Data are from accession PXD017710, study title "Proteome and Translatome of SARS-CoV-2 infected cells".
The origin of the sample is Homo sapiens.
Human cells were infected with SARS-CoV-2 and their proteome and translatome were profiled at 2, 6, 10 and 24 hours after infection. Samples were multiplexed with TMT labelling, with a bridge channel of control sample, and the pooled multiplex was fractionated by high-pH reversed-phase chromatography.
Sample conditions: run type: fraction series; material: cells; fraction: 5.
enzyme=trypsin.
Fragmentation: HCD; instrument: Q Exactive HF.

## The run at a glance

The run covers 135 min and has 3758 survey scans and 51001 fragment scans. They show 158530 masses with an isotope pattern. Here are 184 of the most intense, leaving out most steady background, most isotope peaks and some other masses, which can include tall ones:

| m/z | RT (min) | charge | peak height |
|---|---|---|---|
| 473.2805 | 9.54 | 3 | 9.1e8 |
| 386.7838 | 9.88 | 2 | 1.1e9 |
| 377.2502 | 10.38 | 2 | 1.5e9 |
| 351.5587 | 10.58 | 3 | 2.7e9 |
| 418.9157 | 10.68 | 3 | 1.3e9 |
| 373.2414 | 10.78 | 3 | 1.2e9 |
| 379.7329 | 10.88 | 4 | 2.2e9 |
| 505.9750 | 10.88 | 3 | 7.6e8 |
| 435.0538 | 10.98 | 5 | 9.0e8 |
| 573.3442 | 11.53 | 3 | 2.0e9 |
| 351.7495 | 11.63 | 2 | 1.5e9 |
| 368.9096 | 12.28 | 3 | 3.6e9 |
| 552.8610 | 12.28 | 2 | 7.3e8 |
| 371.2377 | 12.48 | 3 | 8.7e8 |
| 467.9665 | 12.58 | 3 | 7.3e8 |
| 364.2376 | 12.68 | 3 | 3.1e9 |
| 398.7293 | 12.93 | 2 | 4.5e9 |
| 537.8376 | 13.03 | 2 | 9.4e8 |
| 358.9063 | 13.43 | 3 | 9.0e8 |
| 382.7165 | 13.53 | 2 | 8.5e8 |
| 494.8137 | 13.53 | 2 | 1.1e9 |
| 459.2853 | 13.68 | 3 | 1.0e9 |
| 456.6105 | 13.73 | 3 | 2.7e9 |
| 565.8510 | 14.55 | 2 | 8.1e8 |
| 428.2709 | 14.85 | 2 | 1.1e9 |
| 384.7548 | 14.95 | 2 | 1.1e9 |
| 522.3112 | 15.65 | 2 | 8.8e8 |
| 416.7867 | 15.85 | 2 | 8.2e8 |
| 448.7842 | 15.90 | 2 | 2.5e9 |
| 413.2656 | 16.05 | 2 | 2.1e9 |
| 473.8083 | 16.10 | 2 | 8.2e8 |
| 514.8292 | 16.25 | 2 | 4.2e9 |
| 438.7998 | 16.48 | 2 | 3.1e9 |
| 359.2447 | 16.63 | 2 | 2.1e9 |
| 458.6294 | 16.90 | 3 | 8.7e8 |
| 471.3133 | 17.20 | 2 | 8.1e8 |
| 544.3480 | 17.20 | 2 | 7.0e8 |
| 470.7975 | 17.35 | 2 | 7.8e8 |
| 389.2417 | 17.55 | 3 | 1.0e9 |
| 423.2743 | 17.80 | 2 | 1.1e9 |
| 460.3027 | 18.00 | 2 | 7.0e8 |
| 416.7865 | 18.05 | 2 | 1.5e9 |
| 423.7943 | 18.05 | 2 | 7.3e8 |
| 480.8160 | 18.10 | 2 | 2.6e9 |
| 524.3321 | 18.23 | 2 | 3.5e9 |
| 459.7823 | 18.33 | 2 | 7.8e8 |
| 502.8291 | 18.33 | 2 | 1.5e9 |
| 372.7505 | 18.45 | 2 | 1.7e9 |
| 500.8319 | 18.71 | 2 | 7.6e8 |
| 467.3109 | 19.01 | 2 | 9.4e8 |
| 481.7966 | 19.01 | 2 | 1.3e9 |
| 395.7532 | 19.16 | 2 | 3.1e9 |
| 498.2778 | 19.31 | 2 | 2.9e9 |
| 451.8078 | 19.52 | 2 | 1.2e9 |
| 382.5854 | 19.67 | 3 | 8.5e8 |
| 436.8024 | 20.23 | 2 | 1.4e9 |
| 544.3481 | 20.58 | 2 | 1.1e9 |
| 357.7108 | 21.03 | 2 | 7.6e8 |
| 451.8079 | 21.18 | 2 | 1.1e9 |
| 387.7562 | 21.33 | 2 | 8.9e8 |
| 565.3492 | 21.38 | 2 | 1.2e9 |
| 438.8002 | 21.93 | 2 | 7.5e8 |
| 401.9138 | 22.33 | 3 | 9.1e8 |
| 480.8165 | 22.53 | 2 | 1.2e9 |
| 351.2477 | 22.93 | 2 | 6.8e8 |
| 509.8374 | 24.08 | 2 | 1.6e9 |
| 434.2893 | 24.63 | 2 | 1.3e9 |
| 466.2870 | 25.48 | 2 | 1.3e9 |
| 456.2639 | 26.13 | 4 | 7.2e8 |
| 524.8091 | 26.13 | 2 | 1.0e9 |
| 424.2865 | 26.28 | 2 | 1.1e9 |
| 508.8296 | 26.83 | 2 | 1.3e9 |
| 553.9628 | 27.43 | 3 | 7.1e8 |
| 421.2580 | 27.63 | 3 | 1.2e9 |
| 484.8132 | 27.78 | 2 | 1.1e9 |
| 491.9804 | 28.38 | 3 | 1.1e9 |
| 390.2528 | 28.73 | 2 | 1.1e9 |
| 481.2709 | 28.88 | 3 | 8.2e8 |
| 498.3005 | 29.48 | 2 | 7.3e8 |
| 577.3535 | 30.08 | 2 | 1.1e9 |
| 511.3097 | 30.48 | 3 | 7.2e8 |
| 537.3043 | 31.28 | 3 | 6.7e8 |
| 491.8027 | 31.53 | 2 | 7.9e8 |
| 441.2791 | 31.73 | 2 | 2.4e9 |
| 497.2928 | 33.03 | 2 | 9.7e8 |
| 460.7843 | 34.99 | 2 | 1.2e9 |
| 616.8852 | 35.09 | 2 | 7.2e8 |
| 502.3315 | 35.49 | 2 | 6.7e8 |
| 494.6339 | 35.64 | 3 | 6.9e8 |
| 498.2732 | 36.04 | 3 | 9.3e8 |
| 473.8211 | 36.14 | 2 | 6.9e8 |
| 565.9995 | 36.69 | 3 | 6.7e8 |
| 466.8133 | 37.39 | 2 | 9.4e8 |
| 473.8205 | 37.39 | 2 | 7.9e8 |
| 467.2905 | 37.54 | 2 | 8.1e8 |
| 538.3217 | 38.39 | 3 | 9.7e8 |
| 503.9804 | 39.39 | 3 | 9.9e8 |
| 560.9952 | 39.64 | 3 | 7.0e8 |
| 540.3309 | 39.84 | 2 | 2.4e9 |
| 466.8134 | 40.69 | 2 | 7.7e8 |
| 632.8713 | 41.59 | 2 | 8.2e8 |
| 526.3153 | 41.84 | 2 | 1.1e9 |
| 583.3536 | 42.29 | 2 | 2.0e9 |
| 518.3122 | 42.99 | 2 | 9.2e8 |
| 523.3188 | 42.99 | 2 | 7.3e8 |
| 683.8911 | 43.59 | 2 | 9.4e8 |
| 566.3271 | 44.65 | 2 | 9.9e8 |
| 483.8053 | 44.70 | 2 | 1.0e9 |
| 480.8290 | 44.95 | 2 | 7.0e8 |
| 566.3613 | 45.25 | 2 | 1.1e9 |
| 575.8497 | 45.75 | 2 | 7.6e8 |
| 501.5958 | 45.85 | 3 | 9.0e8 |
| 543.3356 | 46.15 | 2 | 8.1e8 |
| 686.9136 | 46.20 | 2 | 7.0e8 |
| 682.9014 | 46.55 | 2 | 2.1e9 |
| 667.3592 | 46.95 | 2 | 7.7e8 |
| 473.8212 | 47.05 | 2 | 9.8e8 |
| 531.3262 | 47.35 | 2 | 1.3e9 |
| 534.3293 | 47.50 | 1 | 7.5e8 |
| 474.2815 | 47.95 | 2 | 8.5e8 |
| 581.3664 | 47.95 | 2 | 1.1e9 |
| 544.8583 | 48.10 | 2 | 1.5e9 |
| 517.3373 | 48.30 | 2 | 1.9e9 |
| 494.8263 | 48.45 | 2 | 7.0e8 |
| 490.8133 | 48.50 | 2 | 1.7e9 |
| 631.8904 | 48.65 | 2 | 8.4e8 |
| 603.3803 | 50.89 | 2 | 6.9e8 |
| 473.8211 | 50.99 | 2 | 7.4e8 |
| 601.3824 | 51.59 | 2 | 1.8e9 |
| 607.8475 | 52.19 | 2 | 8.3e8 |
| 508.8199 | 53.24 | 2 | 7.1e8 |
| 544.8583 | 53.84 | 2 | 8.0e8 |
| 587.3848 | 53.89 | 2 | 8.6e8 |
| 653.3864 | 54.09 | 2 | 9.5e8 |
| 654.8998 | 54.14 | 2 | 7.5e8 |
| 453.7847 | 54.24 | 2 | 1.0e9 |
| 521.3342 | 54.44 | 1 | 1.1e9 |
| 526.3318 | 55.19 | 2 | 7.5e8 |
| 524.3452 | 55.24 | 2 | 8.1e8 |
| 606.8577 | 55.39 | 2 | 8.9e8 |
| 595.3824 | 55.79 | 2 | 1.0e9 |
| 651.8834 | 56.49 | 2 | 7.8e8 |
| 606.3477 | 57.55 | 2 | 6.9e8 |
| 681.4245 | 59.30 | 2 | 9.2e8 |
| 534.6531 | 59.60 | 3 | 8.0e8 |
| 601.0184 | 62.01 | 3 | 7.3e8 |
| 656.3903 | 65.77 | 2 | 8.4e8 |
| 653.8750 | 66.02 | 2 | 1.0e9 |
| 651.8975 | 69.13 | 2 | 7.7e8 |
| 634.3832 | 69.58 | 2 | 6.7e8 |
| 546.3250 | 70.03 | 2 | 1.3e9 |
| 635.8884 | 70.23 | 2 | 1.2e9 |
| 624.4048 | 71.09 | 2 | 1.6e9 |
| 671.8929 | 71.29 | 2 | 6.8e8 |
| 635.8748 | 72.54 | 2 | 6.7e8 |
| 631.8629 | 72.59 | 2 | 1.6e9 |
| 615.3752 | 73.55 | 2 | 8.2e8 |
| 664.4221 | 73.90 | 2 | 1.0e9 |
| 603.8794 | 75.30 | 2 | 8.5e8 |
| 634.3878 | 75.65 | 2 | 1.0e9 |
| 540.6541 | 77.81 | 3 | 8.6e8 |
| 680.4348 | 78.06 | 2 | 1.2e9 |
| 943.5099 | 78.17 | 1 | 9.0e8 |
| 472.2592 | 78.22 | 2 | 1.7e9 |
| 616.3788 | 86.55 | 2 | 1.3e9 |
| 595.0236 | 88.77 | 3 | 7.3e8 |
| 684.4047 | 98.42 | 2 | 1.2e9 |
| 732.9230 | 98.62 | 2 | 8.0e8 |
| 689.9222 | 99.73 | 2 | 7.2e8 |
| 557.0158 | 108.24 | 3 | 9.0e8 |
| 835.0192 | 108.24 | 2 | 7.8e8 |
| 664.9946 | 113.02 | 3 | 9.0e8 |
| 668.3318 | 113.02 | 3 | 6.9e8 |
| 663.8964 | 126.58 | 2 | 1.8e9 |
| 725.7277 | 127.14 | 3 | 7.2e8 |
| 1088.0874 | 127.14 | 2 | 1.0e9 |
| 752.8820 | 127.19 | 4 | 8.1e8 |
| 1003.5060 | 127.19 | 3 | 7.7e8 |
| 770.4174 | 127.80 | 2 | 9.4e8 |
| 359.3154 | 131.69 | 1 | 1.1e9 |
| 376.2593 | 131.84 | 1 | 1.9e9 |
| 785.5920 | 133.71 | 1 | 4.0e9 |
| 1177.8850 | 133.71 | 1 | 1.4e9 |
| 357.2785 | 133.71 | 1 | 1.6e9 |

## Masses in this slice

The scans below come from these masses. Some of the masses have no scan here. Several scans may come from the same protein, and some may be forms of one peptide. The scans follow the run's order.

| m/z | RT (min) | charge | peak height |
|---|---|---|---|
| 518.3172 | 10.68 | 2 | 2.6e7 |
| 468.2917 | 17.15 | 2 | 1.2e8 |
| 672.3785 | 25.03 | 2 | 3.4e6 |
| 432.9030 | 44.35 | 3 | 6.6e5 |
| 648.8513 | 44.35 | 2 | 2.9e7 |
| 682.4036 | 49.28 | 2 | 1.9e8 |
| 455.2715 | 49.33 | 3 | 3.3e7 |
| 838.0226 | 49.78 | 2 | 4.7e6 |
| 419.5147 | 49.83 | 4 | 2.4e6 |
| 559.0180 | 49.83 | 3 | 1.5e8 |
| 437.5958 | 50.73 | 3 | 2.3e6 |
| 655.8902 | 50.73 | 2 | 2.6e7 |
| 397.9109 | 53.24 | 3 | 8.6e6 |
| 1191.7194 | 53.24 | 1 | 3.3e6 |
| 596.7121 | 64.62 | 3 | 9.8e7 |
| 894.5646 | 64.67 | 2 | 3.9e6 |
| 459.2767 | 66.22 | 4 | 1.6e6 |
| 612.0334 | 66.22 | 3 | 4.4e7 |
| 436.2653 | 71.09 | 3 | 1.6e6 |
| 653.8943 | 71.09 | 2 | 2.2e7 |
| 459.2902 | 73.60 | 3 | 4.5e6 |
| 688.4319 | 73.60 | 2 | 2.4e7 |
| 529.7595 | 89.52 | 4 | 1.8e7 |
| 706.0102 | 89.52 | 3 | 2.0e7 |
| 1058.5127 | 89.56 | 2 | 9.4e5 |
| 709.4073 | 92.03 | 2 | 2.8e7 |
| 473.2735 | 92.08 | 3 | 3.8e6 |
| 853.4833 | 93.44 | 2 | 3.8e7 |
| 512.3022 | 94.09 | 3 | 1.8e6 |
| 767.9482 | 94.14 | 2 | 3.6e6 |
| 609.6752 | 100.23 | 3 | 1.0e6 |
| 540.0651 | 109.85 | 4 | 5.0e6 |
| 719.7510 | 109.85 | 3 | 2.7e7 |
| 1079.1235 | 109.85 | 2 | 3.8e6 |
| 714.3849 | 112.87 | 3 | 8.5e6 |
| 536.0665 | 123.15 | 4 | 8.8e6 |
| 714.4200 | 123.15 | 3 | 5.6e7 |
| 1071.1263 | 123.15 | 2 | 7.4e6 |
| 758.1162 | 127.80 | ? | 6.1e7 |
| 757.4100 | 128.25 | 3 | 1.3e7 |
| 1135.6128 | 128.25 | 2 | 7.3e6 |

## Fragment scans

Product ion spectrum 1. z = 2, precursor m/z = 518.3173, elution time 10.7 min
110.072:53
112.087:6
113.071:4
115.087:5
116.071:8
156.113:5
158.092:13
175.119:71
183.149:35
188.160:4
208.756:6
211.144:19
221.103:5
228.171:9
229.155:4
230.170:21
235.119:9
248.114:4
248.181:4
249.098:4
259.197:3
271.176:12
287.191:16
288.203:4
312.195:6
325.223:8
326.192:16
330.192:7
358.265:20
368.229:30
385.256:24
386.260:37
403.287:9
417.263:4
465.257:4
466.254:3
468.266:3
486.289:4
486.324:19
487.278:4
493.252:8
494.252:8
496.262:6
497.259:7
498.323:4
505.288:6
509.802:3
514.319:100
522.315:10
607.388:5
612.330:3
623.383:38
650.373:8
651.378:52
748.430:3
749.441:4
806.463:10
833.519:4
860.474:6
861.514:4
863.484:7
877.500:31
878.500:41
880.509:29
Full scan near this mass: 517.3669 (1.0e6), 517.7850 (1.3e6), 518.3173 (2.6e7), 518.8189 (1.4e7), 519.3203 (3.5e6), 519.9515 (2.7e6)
Possible sequences:
#1 [TMT6plex]-GVQHPLR, probability 99%
Interpreted peaks:
514.319,b3
175.119,y1
110.072,immonium H
651.378,b4
623.383,a4
386.260,b2
183.149,int. PL-CO
368.229,y3-NH3
385.256,y3
230.170,whole tag
358.265,a2
211.144,int. PL
486.324,a3
326.192,b4++
287.191,b1
158.092,y1-NH3
271.176,y2-NH3
522.315,y4
235.119,int. HP
650.373,y5
505.288,y4-NH3
112.087,immonium R-NH3
833.519,a6
861.514,b6
288.203,y2
749.441,y6
748.430,b5
509.802,precursor-NH3++
259.197,a1

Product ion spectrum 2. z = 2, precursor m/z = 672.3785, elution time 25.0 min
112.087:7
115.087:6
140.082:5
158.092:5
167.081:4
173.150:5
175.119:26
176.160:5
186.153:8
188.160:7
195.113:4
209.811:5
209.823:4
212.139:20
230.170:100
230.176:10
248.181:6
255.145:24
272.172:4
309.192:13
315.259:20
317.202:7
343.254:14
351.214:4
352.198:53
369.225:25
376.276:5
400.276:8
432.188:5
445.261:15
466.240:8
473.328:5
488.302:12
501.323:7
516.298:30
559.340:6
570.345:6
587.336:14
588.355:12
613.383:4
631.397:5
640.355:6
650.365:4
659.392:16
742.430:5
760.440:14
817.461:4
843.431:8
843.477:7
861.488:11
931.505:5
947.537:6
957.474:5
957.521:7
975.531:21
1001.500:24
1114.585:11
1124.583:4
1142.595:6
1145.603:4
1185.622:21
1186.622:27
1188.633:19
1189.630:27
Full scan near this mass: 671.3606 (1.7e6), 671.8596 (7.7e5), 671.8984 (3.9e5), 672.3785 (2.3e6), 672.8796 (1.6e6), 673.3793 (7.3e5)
Possible sequences:
#1 [TMT6plex]-LGTSATTNPPR, probability 99%
Interpreted peaks:
230.170,whole tag
352.198,y3-NH3
175.119,y1
369.225,y3
1001.500,y10
255.145,y2-NH3
975.531,b8
315.259,a1
659.392,b5
343.254,b1
760.440,b6
588.355,b4
861.488,b7
466.240,y4-NH3
843.431,y8
400.276,b2
112.087,immonium R-NH3
501.323,b3
843.477,b7-H2O
957.521,b8-H2O
570.345,b4-H2O
947.537,a8
473.328,a3
158.092,y1-NH3
742.430,b6-H2O
631.397,a5
272.172,y2
195.113,int. PP
351.214,y3-H2O

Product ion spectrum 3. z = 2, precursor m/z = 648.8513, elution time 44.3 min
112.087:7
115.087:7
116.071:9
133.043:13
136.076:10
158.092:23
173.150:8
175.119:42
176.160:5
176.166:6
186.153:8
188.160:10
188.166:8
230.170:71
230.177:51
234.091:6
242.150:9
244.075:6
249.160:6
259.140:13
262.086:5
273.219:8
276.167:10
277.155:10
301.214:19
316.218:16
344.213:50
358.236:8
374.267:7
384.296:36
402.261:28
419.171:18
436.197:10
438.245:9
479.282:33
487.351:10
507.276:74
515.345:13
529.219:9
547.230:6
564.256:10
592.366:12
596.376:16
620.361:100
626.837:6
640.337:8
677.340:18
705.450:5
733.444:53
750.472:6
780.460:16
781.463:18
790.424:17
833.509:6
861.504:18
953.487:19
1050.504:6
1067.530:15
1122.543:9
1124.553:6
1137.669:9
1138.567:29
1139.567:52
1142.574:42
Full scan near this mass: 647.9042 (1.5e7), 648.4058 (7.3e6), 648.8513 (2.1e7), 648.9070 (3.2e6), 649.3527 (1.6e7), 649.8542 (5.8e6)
Possible sequences:
#1 [TMT6plex]-NYLLQC[Carbamidomethyl]TR, probability 99%
Interpreted peaks:
620.361,b3
507.276,b2
230.170,whole tag
733.444,b4
344.213,b1
175.119,y1
479.282,a2
158.092,y1-NH3
953.487,y7
677.340,y5
419.171,y3-NH3
861.504,b5
790.424,y6
316.218,a1
259.140,y2-NH3
133.043,immonium C(cam)
592.366,a3
277.155,int. YL
276.167,y2
136.076,immonium Y
564.256,y4
436.197,y3
242.150,int. LQ
640.337,precursor-NH3++
112.087,immonium R-NH3
234.091,int. C[Carbamidomethyl]T-CO
833.509,a5
547.230,y4-NH3
244.075,int. C[Carbamidomethyl]T-H2O
249.160,int. YL-CO
705.450,a4
262.086,int. C[Carbamidomethyl]T

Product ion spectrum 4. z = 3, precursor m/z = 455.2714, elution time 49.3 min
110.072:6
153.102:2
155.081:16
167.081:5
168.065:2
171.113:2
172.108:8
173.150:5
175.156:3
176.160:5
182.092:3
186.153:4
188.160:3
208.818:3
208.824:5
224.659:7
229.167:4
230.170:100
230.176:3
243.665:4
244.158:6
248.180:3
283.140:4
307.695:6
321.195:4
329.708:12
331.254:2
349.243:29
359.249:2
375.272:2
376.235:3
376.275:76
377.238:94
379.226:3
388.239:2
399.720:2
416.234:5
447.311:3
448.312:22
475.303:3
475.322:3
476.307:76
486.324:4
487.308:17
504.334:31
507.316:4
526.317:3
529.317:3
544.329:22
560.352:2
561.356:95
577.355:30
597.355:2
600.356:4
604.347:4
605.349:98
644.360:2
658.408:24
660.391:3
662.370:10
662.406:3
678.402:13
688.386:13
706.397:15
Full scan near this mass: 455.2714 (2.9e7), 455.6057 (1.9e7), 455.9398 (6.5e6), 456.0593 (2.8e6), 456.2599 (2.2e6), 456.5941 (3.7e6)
Possible sequences:
#1 [TMT6plex]-FVETPGQK[TMT6plex], probability 99%
Interpreted peaks:
230.170,whole tag
605.349,b3
561.356,y3
377.238,b1
376.275,y1
476.307,b2
504.334,y2
577.355,a3
349.243,a1
658.408,y4
544.329,y3-NH3
448.312,a2
487.308,y2-NH3
155.081,int. PG
706.397,b4
688.386,b4-H2O
678.402,a4
329.708,y4++
244.158,y2-NH3++
283.140,int. PGQ
486.324,y2-H2O
321.195,y4-NH3++
359.249,y1-NH3

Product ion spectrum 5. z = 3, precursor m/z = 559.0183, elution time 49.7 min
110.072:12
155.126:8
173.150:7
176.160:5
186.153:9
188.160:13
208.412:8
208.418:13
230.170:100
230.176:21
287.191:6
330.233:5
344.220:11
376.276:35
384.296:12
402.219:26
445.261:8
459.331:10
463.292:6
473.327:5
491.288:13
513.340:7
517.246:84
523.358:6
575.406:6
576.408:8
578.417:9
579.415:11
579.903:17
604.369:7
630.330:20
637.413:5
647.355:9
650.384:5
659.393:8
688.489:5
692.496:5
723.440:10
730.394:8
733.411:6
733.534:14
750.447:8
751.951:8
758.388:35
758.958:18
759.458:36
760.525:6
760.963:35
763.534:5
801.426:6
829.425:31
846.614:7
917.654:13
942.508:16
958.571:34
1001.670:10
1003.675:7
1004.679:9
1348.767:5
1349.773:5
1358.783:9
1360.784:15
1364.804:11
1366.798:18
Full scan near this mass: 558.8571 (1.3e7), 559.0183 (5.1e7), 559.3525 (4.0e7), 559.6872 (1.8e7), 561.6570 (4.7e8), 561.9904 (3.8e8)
Possible sequences:
#1 [TMT6plex]-GDDLQAIK[TMT6plex]K[TMT6plex], probability 99%
Interpreted peaks:
230.170,whole tag
517.246,b3
758.388,b5
376.276,y1
829.425,b6
402.219,b2
630.330,b4
579.903,y6++
942.508,b7
733.534,y2
917.654,y4
459.331,y4++
730.394,a5
846.614,y3
801.426,a6
523.358,y5++
287.191,b1
637.413,y7++
650.384,b8++

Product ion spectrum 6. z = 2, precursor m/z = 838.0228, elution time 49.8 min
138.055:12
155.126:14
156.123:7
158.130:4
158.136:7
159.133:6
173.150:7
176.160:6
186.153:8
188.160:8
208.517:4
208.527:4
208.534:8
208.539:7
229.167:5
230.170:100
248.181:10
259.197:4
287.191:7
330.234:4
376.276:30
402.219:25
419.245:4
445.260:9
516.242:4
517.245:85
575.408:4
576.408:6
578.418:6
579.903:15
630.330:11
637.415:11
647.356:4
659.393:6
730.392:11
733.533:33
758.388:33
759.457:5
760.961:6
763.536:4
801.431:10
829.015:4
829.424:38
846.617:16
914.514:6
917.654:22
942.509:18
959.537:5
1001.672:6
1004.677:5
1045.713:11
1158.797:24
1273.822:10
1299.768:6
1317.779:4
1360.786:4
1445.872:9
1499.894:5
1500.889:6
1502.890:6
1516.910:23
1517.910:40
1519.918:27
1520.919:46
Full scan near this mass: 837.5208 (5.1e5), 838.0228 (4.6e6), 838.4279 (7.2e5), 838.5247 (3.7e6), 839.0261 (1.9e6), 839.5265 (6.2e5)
Same neutral mass as scan 5, at another charge and at about the same time. Recurring here: scan 5's b6, b7, y1, y2, y3, y4, y6++ and y7++.
Possible sequences:
#1 [TMT6plex]-GDDLQAIK[TMT6plex]K[TMT6plex], probability 99%
Interpreted peaks:
230.170,whole tag
517.245,b3
829.424,b6
758.388,b5
733.533,y2
376.276,y1
402.219,b2
1158.797,y6
917.654,y4
942.509,b7
846.617,y3
579.903,y6++
1045.713,y5
630.330,b4
637.415,y7++
730.392,a5
1273.822,y7
801.431,a6
287.191,b1
1299.768,b8
914.514,a7
829.015,precursor-H2O++
259.197,a1

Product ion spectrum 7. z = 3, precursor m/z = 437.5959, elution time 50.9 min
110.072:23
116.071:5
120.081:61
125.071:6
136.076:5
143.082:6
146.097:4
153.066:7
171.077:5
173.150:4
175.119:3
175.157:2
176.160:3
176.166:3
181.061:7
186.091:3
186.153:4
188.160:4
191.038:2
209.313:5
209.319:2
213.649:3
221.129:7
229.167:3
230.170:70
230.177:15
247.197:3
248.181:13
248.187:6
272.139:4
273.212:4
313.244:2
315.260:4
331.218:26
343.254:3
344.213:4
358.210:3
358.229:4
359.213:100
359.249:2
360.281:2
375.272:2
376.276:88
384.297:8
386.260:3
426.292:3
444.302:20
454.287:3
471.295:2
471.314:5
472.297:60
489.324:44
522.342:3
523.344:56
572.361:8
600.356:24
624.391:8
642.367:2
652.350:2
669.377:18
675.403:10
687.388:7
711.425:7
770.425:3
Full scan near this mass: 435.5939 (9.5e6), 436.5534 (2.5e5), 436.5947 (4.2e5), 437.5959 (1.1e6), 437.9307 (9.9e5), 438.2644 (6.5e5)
Possible sequences:
#1 [TMT6plex]-ELQSTFK[TMT6plex], probability 99%
Interpreted peaks:
359.213,b1
376.276,y1
230.170,whole tag
120.081,immonium F
472.297,b2
523.344,y2
331.218,a1
600.356,b3
444.302,a2
669.377,b4-H2O
572.361,a3
624.391,y3
711.425,y4
687.388,b4
770.425,b5-H2O
454.287,b2-H2O
359.249,y1-NH3

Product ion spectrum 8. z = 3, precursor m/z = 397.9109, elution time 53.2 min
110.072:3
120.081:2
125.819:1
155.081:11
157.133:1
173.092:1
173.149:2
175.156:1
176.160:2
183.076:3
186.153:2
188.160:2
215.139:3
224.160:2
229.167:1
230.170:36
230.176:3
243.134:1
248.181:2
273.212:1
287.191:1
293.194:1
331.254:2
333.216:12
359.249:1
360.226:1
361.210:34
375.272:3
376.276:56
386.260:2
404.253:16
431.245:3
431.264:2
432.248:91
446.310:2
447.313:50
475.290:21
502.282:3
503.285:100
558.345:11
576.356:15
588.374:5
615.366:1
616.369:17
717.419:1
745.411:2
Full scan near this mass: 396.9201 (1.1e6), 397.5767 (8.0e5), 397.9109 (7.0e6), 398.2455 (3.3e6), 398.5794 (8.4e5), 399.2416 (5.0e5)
Possible sequences:
#1 [TMT6plex]-MAALEAK[TMT6plex], probability 99%
Interpreted peaks:
503.285,b3
432.248,b2
376.276,y1
447.313,y2
230.170,whole tag
361.210,b1
475.290,a3
616.369,b4
404.253,a2
576.356,y3
333.216,a1
558.345,y3-H2O
588.374,a4
215.139,int. LE-CO
745.411,b5
224.160,y2++
359.249,y1-NH3
243.134,int. LE
717.419,a5

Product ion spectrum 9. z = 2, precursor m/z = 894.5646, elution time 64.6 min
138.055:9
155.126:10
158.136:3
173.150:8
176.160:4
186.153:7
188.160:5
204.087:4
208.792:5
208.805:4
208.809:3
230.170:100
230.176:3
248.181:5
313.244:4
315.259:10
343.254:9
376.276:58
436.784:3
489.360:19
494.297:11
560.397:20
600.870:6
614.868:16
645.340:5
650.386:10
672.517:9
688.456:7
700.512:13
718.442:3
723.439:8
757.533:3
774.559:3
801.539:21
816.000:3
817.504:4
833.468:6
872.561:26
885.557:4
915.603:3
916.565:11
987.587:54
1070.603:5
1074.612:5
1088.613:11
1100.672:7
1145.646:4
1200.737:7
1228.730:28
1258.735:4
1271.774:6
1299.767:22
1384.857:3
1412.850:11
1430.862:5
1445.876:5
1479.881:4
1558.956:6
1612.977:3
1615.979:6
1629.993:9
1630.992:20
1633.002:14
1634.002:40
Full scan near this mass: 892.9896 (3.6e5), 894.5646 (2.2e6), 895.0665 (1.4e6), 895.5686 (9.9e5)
Possible sequences:
#1 [TMT6plex]-LK[TMT6plex]GDDLQAIK[TMT6plex], probability 99%
Interpreted peaks:
230.170,whole tag
376.276,y1
987.587,b5
1228.730,b7
872.561,b4
1299.767,b8
801.539,y5
560.397,y3
489.360,y2
614.868,b7++
700.512,b2
1412.850,b9
916.565,y6
494.297,b5++
1088.613,y8
315.259,a1
650.386,b8++
343.254,b1
672.517,a2
723.439,y9++
1100.672,b6
688.456,y4
1200.737,a7
1271.774,a8
645.340,int. K[TMT6plex]GDD
1070.603,y8-H2O
1445.876,y9
885.557,precursor-H2O++
1384.857,a9
757.533,b3

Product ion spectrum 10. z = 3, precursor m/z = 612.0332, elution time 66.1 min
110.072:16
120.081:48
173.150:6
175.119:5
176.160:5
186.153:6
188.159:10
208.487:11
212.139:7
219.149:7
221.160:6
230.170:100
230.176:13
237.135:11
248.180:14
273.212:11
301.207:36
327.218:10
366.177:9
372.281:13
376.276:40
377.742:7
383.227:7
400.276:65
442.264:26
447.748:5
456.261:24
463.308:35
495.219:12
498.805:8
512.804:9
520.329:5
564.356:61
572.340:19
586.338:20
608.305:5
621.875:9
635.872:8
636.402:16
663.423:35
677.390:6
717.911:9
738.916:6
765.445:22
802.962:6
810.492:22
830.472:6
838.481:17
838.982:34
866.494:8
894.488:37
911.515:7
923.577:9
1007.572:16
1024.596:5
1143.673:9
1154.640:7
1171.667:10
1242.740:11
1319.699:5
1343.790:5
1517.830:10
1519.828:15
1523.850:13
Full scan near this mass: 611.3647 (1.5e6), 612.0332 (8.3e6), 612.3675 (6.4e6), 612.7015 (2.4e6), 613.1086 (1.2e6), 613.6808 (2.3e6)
Possible sequences:
#1 [TMT6plex]-AVPREELFVTSK[TMT6plex], probability 99%
Interpreted peaks:
230.170,whole tag
400.276,b2
564.356,y3
120.081,immonium F
376.276,y1
894.488,b6-NH3
301.207,b1
663.423,y4
463.308,y2
456.261,b6++
765.445,b5-NH3
810.492,y5
586.338,b8++
636.402,b4-NH3
1007.572,b7-NH3
372.281,a2
273.212,a1
1171.667,b8
327.218,b4++
717.911,y10++
923.577,y6
512.804,b7++
1143.673,a8
635.872,b9++
911.515,b6
383.227,b5-NH3++
1154.640,b8-NH3
677.390,b10-H2O++
1024.596,b7
447.748,b6-NH3++

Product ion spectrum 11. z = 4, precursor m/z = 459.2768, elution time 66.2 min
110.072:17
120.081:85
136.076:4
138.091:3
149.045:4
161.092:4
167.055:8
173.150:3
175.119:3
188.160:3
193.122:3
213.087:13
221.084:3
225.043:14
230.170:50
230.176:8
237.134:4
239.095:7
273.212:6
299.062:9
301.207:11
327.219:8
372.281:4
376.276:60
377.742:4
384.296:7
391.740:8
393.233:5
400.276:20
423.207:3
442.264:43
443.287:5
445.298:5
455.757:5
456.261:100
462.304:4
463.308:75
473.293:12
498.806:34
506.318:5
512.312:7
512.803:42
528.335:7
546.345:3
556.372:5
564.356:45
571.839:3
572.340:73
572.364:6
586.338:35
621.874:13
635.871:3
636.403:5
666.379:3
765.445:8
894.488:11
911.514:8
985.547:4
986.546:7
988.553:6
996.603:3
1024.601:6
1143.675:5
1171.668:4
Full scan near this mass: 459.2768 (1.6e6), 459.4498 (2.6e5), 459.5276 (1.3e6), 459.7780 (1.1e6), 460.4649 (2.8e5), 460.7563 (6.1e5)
Same neutral mass as scan 10, at another charge and at about the same time. Shared peaks include scan 10's b7, b7++, b8, b8++, b9++, y1, y2 and y3.
Possible sequences:
#1 [TMT6plex]-AVPREELFVTSK[TMT6plex], probability 99%
Interpreted peaks:
456.261,b6++
120.081,immonium F
463.308,y2
376.276,y1
230.170,whole tag
564.356,y3
512.803,b7++
586.338,b8++
400.276,b2
894.488,b6-NH3
301.207,b1
765.445,b5-NH3
327.219,b4++
911.514,b6
391.740,b5++
1024.601,b7
273.212,a1
1143.675,a8
636.403,b4-NH3
445.298,y2-H2O
1171.668,b8
372.281,a2
635.871,b9++
996.603,a7
546.345,y3-H2O

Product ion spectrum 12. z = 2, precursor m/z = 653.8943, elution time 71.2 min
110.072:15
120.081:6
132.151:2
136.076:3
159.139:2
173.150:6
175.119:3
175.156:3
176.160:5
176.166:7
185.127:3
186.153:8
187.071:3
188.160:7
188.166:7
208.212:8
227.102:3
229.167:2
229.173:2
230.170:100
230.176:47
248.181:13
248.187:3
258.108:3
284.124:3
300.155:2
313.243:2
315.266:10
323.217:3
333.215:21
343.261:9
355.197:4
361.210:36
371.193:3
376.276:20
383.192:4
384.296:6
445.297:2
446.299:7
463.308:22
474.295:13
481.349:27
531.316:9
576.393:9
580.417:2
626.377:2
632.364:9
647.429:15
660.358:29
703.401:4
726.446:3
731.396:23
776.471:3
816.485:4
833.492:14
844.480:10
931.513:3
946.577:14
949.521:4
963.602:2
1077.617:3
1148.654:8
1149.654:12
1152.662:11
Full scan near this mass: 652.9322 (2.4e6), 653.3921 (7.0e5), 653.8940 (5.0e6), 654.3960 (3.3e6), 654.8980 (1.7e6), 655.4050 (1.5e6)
Possible sequences:
#1 [TMT6plex]-MLGEALSK[TMT6plex], probability 99%
Interpreted peaks:
230.170,whole tag
361.210,b1
660.358,b4
731.396,b5
463.308,y2
333.215,a1
376.276,y1
647.429,y4
946.577,y7
833.492,y6
474.295,b2
844.480,b6
531.316,b3
576.393,y3
632.364,a4
446.299,a2
703.401,a5
816.485,a6
931.513,b7
258.108,int. GEA
776.471,y5
371.193,int. LGEA
300.155,int. LGE
445.297,y2-H2O

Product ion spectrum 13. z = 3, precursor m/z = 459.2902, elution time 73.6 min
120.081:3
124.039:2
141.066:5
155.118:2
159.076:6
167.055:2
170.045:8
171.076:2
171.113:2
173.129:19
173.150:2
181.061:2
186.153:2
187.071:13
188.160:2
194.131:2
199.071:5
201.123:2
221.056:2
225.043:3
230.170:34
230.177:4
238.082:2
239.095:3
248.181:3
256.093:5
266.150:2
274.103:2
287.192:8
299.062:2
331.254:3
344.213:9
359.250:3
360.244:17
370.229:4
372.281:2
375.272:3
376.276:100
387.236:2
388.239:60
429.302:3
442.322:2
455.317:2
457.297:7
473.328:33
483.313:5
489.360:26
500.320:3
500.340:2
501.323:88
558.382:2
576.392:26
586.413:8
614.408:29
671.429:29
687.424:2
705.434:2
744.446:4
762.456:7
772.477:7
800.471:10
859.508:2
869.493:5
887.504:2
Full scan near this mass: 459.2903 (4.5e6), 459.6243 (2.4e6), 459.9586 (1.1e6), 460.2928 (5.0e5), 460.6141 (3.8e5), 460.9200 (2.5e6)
Possible sequences:
#1 [TMT6plex]-GTLLGESLK[TMT6plex], probability 99%
Interpreted peaks:
376.276,y1
501.323,b3
388.239,b2
230.170,whole tag
473.328,a3
671.429,b5
614.408,b4
576.392,y3
489.360,y2
173.129,int. SL-CO
360.244,a2
187.071,int. GE
800.471,b6
344.213,y4-H2O++
586.413,a4
287.192,b1
772.477,a6
762.456,y5
159.076,int. GE-CO
483.313,b3-H2O
869.493,b7-H2O
256.093,int. GES-H2O
370.229,b2-H2O
744.446,y5-H2O
359.250,y1-NH3
687.424,y4-H2O
558.382,y3-H2O
705.434,y4
859.508,a7
171.113,int. LG
887.504,b7
274.103,int. GES
201.123,int. SL

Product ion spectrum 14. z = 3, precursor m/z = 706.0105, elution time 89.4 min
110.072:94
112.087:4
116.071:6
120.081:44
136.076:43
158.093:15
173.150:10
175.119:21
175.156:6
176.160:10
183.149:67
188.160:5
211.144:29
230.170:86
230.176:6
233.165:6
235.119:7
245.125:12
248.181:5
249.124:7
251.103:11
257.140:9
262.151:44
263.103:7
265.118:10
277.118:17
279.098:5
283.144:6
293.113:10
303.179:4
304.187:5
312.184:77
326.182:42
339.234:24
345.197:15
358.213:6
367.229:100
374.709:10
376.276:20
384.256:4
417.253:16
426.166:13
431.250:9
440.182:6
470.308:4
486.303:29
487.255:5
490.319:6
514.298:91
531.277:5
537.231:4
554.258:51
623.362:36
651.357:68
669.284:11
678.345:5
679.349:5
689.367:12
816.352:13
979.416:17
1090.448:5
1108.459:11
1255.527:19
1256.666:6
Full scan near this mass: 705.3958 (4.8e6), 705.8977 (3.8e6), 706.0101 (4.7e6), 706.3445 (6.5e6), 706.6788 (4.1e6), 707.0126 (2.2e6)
Possible sequences:
#1 [TMT6plex]-HFHPLFEYFDYESR, probability 99%
Interpreted peaks:
367.229,b1
110.072,immonium H
514.298,b2
230.170,whole tag
651.357,b3
183.149,int. PL-CO
554.258,y4
262.151,y2
120.081,immonium F
136.076,immonium Y
326.182,b3++
623.362,a3
486.303,a2
211.144,int. PL
339.234,a1
175.119,y1
1255.527,y9
979.416,y7
277.118,int. FE
158.093,y1-NH3
426.166,int. YFD
816.352,y6
245.125,y2-NH3
1108.459,y8
251.103,int. DY-CO
669.284,y5
293.113,int. EY
374.709,b4++
265.118,int. EY-CO
431.250,b5++
263.103,int. FD
235.119,int. HP
249.124,int. FE-CO
440.182,int. FEY
358.213,int. PLF
487.255,int. PLFE
1090.448,y8-H2O
279.098,int. DY
112.087,immonium R-NH3
537.231,y4-NH3

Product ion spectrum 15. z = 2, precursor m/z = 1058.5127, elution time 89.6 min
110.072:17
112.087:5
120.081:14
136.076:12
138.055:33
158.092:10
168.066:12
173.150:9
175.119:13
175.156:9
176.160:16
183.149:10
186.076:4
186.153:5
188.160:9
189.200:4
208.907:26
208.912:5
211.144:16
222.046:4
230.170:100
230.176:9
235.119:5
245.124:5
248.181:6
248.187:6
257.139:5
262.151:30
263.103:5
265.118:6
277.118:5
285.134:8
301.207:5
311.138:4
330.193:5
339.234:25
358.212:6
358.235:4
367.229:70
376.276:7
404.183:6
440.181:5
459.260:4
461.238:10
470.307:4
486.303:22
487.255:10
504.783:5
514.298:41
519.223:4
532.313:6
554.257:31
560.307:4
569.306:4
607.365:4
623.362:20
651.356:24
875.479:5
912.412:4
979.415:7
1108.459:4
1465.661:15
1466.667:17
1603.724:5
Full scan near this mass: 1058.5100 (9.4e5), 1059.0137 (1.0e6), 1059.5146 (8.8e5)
The same neutral mass as scan 14, in a different charge state and at about the same time. The peaks in common include that scan's b1, b2, b3, y1, y2, y4, y7 and y8.
Possible sequences:
#1 [TMT6plex]-HFHPLFEYFDYESR, probability 99%
Interpreted peaks:
230.170,whole tag
367.229,b1
514.298,b2
554.257,y4
262.151,y2
339.234,a1
651.356,b3
486.303,a2
623.362,a3
110.072,immonium H
1466.667,y11 iso1
211.144,int. PL
1465.661,y11
120.081,immonium F
175.119,y1
136.076,immonium Y
183.149,int. PL-CO
158.092,y1-NH3
487.255,int. PLFE
285.134,int. FH
979.415,y7
358.212,int. PLF
440.181,int. FEY
263.103,int. FD
245.124,y2-NH3
257.139,int. FH-CO
112.087,immonium R-NH3
277.118,int. FE
235.119,int. HP
569.306,b7++
1108.459,y8
311.138,int. YF

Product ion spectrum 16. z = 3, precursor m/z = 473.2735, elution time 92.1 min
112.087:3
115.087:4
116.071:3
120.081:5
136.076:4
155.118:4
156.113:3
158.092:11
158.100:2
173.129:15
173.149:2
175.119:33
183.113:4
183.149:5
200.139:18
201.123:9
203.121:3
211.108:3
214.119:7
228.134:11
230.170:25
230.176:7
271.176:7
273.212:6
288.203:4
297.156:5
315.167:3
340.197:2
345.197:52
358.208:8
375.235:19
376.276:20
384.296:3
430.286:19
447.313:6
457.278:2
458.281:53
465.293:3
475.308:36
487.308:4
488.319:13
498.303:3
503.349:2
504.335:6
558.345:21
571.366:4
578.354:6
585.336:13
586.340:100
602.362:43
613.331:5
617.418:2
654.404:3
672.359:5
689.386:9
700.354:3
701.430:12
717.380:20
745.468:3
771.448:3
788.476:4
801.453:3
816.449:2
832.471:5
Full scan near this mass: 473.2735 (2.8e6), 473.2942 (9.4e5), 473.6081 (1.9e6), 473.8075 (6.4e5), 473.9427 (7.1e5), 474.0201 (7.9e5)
Possible sequences:
#1 [TMT6plex]-DLQMVNISLR, probability 99%
Interpreted peaks:
586.340,b3
458.281,b2
345.197,b1
602.362,y5
175.119,y1
230.170,whole tag
558.345,a3
717.380,b4
375.235,y3
430.286,a2
200.139,int. NI-CO
173.129,int. IS-CO
585.336,y5-NH3
488.319,y4
701.430,y6
158.092,y1-NH3
228.134,int. NI
201.123,int. IS
689.386,a4
358.208,y3-NH3
271.176,y2-NH3
214.119,int. VN
297.156,int. NIS-H2O
832.471,y7
288.203,y2
183.113,int. IS-H2O
112.087,immonium R-NH3
315.167,int. NIS
700.354,b4-NH3
816.449,b5

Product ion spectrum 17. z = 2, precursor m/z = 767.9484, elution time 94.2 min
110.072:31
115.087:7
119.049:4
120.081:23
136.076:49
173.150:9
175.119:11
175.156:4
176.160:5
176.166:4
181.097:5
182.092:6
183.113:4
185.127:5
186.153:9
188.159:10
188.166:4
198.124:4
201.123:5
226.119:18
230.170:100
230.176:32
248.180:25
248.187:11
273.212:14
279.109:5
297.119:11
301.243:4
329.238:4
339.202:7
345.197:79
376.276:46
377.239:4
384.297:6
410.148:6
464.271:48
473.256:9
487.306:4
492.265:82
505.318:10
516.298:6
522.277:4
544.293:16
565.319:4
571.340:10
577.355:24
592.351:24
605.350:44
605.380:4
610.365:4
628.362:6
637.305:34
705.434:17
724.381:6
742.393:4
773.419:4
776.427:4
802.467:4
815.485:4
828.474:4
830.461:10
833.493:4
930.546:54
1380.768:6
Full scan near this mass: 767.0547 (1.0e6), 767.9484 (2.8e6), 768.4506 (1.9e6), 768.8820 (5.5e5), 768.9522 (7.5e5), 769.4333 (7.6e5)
Possible sequences:
#1 [TMT6plex]-DFLPQLSEK[TMT6plex], probability 99%
Interpreted peaks:
230.170,whole tag
492.265,b2
345.197,b1
930.546,y6
464.271,a2
376.276,y1
605.350,b3
592.351,y3
577.355,a3
120.081,immonium F
226.119,int. PQ
705.434,y4
505.318,y2
830.461,b5
339.202,int. LPQ
201.123,int. LS
802.467,a5
833.493,y5
815.485,y5-H2O
487.306,y2-H2O
183.113,int. LS-H2O
198.124,int. PQ-CO

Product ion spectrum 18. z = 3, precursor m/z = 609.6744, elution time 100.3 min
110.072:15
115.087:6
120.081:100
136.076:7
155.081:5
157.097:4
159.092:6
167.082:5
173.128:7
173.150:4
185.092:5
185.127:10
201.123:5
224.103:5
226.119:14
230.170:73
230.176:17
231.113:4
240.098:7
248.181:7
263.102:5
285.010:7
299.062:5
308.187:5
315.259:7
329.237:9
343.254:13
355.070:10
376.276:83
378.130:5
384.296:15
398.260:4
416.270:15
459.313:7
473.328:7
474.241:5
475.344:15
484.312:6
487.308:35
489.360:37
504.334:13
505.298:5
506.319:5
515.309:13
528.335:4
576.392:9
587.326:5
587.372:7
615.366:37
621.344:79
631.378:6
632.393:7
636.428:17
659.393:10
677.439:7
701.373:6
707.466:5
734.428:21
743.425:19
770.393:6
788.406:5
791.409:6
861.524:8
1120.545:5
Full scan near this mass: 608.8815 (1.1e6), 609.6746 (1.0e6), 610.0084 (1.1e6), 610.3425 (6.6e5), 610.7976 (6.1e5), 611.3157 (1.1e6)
Possible sequences:
#1 [TMT6plex]-VSAQQFDDAFLK[TMT6plex], probability 99%
Interpreted peaks:
120.081,immonium F
376.276,y1
230.170,whole tag
489.360,y2
615.366,b4
487.308,b3
743.425,b5
636.428,y3
416.270,b2
329.237,b1
459.313,a3
587.372,a4
707.466,y4
378.130,int. FDD
263.102,int. FD
1120.545,b8
398.260,b2-H2O

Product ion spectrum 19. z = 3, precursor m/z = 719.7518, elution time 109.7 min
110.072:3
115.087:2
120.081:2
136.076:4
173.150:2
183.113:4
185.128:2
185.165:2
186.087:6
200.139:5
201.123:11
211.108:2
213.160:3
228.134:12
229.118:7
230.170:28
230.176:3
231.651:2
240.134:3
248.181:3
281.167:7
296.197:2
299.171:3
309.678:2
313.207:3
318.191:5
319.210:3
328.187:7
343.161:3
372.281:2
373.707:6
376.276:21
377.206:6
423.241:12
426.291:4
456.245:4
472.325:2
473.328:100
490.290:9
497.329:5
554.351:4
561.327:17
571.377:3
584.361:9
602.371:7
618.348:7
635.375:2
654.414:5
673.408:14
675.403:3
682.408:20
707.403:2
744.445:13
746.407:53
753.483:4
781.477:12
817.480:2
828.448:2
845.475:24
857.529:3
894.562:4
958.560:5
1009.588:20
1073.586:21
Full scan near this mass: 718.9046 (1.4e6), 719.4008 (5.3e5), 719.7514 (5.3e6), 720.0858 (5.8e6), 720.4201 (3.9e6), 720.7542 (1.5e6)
Possible sequences:
#1 [TMT6plex]-M[Oxidation]IAGQVLDINLAAEPK[TMT6plex], probability 99%
Interpreted peaks:
473.328,y2
746.407,b5
230.170,whole tag
845.475,b6
1073.586,b8
376.276,y1
682.408,b5-CH4SO
1009.588,b8-CH4SO
561.327,b3
673.408,y4
744.445,y5
228.134,int. QV
781.477,b6-CH4SO
201.123,int. LD-CO
584.361,y3-H2O
490.290,b2
229.118,int. LD
618.348,b4
602.371,y3
328.187,int. VLD
377.206,b1
186.087,int. GQ
497.329,b3-CH4SO
958.560,b7
200.139,int. QV-CO
426.291,b2-CH4SO
894.562,b7-CH4SO
554.351,b4-CH4SO
456.245,int. QVLD
299.171,int. NLA
213.160,int. VL
857.529,y6
343.161,int. DIN
817.480,a6
185.128,int. IA
828.448,b6-NH3
185.165,int. VL-CO

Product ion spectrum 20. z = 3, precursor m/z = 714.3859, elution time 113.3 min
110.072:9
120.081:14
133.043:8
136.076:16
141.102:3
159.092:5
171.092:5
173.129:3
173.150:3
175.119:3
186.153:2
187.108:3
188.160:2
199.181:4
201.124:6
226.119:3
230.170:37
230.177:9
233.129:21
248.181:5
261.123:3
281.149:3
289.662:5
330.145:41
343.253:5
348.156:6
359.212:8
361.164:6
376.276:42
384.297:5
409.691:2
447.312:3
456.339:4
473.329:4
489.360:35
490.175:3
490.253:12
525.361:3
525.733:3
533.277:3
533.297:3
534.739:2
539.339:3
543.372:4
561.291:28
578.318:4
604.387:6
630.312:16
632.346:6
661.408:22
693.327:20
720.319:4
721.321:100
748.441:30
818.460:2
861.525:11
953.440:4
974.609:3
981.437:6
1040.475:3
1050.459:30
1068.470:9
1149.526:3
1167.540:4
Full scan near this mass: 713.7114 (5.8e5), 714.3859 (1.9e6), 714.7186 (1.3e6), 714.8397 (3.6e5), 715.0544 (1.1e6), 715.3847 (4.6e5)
Possible sequences:
#1 [TMT6plex]-EMAC[Carbamidomethyl]PYSVLISGDIK[TMT6plex], probability 99%
Interpreted peaks:
721.321,b4
376.276,y1
330.145,int. PYS-H2O
230.170,whole tag
489.360,y2
1050.459,b7-H2O
748.441,y5
561.291,b3
661.408,y4
233.129,int. PY-CO
693.327,a4
136.076,immonium Y
490.253,b2
861.525,y6
1068.470,b7
359.212,b1
133.043,immonium C(cam)
604.387,y3
348.156,int. PYS
201.124,int. IS
981.437,b6
953.440,a6
1167.540,b8
1040.475,a7
974.609,y7
1149.526,b8-H2O
261.123,int. PY
533.297,a3
187.108,int. SV
173.129,int. IS-CO

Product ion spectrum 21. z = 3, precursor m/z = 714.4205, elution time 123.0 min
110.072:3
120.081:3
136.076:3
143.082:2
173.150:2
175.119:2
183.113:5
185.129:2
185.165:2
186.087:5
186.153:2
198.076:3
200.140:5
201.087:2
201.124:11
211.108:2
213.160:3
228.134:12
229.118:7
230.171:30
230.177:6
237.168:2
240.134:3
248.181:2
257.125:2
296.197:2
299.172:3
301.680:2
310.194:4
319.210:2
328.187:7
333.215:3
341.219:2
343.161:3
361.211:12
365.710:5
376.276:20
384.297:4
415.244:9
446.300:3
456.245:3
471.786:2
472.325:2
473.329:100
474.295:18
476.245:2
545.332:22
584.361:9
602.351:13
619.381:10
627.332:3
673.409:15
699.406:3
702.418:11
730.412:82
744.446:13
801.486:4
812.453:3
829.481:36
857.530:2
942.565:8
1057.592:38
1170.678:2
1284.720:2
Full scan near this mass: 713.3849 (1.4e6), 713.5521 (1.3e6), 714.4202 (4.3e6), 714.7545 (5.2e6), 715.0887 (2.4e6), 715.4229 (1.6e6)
Compared with scan 19, this peptide measures about 15.99 Da lighter. Shared peaks include that scan's y1, y2, y4, y5 and y6. Moved by the same mass: that scan's b1 to 361.211, b2 to 474.295, b3 to 545.332, b4 to 602.351, b5 to 730.412.
Possible sequences:
#1 [TMT6plex]-MIAGQVLDINLAAEPK[TMT6plex], probability 99%
Interpreted peaks:
473.329,y2
730.412,b5
1057.592,b8
829.481,b6
230.171,whole tag
545.332,b3
376.276,y1
474.295,b2
673.409,y4
602.351,b4
744.446,y5
361.211,b1
228.134,int. QV
201.124,int. LD-CO
702.418,a5
584.361,y3-H2O
942.565,b7
229.118,int. LD
328.187,int. VLD
186.087,int. GQ
200.140,int. QV-CO
801.486,a6
343.161,int. DIN
456.245,int. QVLD
333.215,a1
446.300,a2
299.172,int. NLA
812.453,b6-NH3
213.160,int. VL
185.165,int. VL-CO
237.168,y2++
857.530,y6
185.129,int. IA
143.082,int. AA
341.219,int. QVL
1284.720,b10
257.125,int. AGQ
201.087,int. AE
1170.678,b9

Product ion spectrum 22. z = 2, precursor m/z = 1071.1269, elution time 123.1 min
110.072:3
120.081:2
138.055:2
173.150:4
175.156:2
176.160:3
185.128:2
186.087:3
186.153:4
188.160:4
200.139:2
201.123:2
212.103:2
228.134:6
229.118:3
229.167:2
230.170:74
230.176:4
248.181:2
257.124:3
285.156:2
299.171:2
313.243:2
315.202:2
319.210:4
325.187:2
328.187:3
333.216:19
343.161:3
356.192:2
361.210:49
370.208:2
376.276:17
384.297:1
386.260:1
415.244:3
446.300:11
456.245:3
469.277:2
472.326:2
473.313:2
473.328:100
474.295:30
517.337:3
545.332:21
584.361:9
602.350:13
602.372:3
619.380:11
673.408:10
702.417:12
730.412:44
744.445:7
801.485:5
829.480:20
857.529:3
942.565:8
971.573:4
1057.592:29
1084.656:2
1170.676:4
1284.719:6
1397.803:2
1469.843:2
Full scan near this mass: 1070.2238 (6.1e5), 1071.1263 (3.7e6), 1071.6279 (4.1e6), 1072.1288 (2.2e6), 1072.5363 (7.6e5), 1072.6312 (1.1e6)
The same neutral mass as scan 21, in a different charge state and at about the same time. Recurring here: scan 21's b8, b9, b10, y1, y2, y4, y5 and y6.
Possible sequences:
#1 [TMT6plex]-MIAGQVLDINLAAEPK[TMT6plex], probability 99%
Interpreted peaks:
473.328,y2
230.170,whole tag
361.210,b1
730.412,b5
474.295,b2
1057.592,b8
545.332,b3
829.480,b6
333.216,a1
376.276,y1
602.350,b4
702.417,a5
446.300,a2
673.408,y4
584.361,y3-H2O
942.565,b7
744.445,y5
1284.719,b10
228.134,int. QV
801.485,a6
1170.676,b9
971.573,y7
257.124,int. AGQ
186.087,int. GQ
343.161,int. DIN
456.245,int. QVLD
857.529,y6
602.372,y3
328.187,int. VLD
229.118,int. LD
517.337,a3
1397.803,b11
201.123,int. LD-CO
1084.656,y8
370.208,int. IAGQ
200.139,int. QV-CO
285.156,int. GQV
299.171,int. NLA
185.128,int. IA
356.192,int. AGQV

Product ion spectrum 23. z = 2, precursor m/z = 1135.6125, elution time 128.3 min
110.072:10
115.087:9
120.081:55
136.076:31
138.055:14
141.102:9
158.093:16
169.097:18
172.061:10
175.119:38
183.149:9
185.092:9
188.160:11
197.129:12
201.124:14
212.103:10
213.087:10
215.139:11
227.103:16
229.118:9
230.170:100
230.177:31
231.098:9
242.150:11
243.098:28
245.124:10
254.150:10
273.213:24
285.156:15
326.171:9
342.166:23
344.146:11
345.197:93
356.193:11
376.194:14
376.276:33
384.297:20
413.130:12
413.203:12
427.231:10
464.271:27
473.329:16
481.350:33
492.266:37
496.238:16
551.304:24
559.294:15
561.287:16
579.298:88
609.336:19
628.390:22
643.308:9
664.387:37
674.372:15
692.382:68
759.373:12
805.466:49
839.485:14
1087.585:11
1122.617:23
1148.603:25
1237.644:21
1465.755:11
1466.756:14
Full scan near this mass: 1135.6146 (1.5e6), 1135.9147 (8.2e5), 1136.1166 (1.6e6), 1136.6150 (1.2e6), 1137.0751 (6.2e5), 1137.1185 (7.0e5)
Possible sequences:
#1 [TMT6plex]-DFSLILDDVAITELSFSR, probability 99%
Interpreted peaks:
230.170,whole tag
345.197,b1
579.298,b3
692.382,b4
120.081,immonium F
805.466,b5
175.119,y1
664.387,a4
492.266,b2
464.271,a2
1148.603,b8
551.304,a3
1122.617,y10
1237.644,y11
609.336,y5
561.287,b3-H2O
158.093,y1-NH3
674.372,b4-H2O
201.124,int. SL
1466.756,y13 iso1
197.129,int. IT-H2O
344.146,int. LDD
215.139,int. IT
1465.755,y13
213.087,int. TE-H2O
245.124,y2-NH3
229.118,int. LD
231.098,int. TE

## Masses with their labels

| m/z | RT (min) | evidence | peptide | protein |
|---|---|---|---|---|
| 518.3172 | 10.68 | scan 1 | [TMT6plex]-GVQHPLR | VPS35 |
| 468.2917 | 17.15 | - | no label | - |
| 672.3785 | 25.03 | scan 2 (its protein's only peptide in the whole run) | [TMT6plex]-LGTSATTNPPR | PIGO (rests on one peptide) |
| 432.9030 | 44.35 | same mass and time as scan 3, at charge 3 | [TMT6plex]-NYLLQC[Carbamidomethyl]TR | VPS35 |
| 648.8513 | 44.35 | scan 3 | [TMT6plex]-NYLLQC[Carbamidomethyl]TR | VPS35 |
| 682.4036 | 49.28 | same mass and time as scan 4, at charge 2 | [TMT6plex]-FVETPGQK[TMT6plex] | SSB |
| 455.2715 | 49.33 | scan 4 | [TMT6plex]-FVETPGQK[TMT6plex] | SSB |
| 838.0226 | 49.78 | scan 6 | [TMT6plex]-GDDLQAIK[TMT6plex]K[TMT6plex] | HNRNPC |
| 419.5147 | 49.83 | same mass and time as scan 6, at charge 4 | [TMT6plex]-GDDLQAIK[TMT6plex]K[TMT6plex] | HNRNPC |
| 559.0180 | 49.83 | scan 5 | [TMT6plex]-GDDLQAIK[TMT6plex]K[TMT6plex] | HNRNPC |
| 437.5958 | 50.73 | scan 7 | [TMT6plex]-ELQSTFK[TMT6plex] | EFHD2 |
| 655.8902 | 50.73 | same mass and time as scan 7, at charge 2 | [TMT6plex]-ELQSTFK[TMT6plex] | EFHD2 |
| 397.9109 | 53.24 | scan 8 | [TMT6plex]-MAALEAK[TMT6plex] | SSB |
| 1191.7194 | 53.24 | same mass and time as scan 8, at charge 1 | [TMT6plex]-MAALEAK[TMT6plex] | SSB |
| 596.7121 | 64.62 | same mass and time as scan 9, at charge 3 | [TMT6plex]-LK[TMT6plex]GDDLQAIK[TMT6plex] | HNRNPC (or a close relative) |
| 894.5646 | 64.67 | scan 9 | [TMT6plex]-LK[TMT6plex]GDDLQAIK[TMT6plex] | HNRNPC (or a close relative) |
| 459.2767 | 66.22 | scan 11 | [TMT6plex]-AVPREELFVTSK[TMT6plex] | AKR1A1 |
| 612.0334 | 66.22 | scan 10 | [TMT6plex]-AVPREELFVTSK[TMT6plex] | AKR1A1 |
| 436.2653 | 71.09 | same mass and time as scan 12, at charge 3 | [TMT6plex]-MLGEALSK[TMT6plex] | PHB2 |
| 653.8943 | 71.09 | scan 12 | [TMT6plex]-MLGEALSK[TMT6plex] | PHB2 |
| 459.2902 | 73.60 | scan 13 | [TMT6plex]-GTLLGESLK[TMT6plex] | TIPRL |
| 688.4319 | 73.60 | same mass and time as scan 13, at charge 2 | [TMT6plex]-GTLLGESLK[TMT6plex] | TIPRL |
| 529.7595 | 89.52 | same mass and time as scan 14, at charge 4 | [TMT6plex]-HFHPLFEYFDYESR | VPS35 |
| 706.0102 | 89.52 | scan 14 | [TMT6plex]-HFHPLFEYFDYESR | VPS35 |
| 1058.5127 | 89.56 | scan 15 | [TMT6plex]-HFHPLFEYFDYESR | VPS35 |
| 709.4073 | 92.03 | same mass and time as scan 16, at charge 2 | [TMT6plex]-DLQMVNISLR | PHB2 |
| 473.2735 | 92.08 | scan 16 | [TMT6plex]-DLQMVNISLR | PHB2 |
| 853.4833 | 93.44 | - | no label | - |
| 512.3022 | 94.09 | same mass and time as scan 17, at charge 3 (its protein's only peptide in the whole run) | [TMT6plex]-DFLPQLSEK[TMT6plex] | TBC1D9B (rests on one peptide) |
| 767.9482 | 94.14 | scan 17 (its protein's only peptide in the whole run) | [TMT6plex]-DFLPQLSEK[TMT6plex] | TBC1D9B (rests on one peptide) |
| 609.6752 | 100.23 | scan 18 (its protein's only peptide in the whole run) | [TMT6plex]-VSAQQFDDAFLK[TMT6plex] | PIGN (rests on one peptide) |
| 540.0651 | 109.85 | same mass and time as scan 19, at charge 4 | [TMT6plex]-M[Oxidation]IAGQVLDINLAAEPK[TMT6plex] | HNRNPC |
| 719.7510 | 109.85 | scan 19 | [TMT6plex]-M[Oxidation]IAGQVLDINLAAEPK[TMT6plex] | HNRNPC |
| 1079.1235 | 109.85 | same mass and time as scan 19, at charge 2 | [TMT6plex]-M[Oxidation]IAGQVLDINLAAEPK[TMT6plex] | HNRNPC |
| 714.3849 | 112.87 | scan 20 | [TMT6plex]-EMAC[Carbamidomethyl]PYSVLISGDIK[TMT6plex] | FAM98B |
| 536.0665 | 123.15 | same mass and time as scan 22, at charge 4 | [TMT6plex]-MIAGQVLDINLAAEPK[TMT6plex] | HNRNPC |
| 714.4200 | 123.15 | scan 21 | [TMT6plex]-MIAGQVLDINLAAEPK[TMT6plex] | HNRNPC |
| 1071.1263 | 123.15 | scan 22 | [TMT6plex]-MIAGQVLDINLAAEPK[TMT6plex] | HNRNPC |
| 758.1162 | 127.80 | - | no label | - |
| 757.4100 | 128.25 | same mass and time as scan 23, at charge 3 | [TMT6plex]-DFSLILDDVAITELSFSR | PHB2 |
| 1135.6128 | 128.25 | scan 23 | [TMT6plex]-DFSLILDDVAITELSFSR | PHB2 |

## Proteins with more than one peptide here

- Scans 1, 3, 14 and 15: 3 peptides of Vacuolar protein sorting-associated protein 35 (VPS35, Q96QK1). These scans cover residues 139-145, 151-158 and 420-433 of its 796 residues.
- Scans 4 and 8: 2 peptides of Lupus La protein (SSB, P05455). These scans cover residues 10-16 and 167-174 of its 408 residues.
- Scans 5, 6, 9, 19, 21 and 22: 3 peptides of Heterogeneous nuclear ribonucleoproteins C1/C2 (HNRNPC, P07910). These scans cover residues 74-89 and 188-198 of its 306 residues. 1 of the peptides could also come from a close relative.
- Scans 12, 16 and 23: 3 peptides of Prohibitin-2 (PHB2, Q99623). These scans cover residues 98-107, 174-191 and 237-244 of its 299 residues.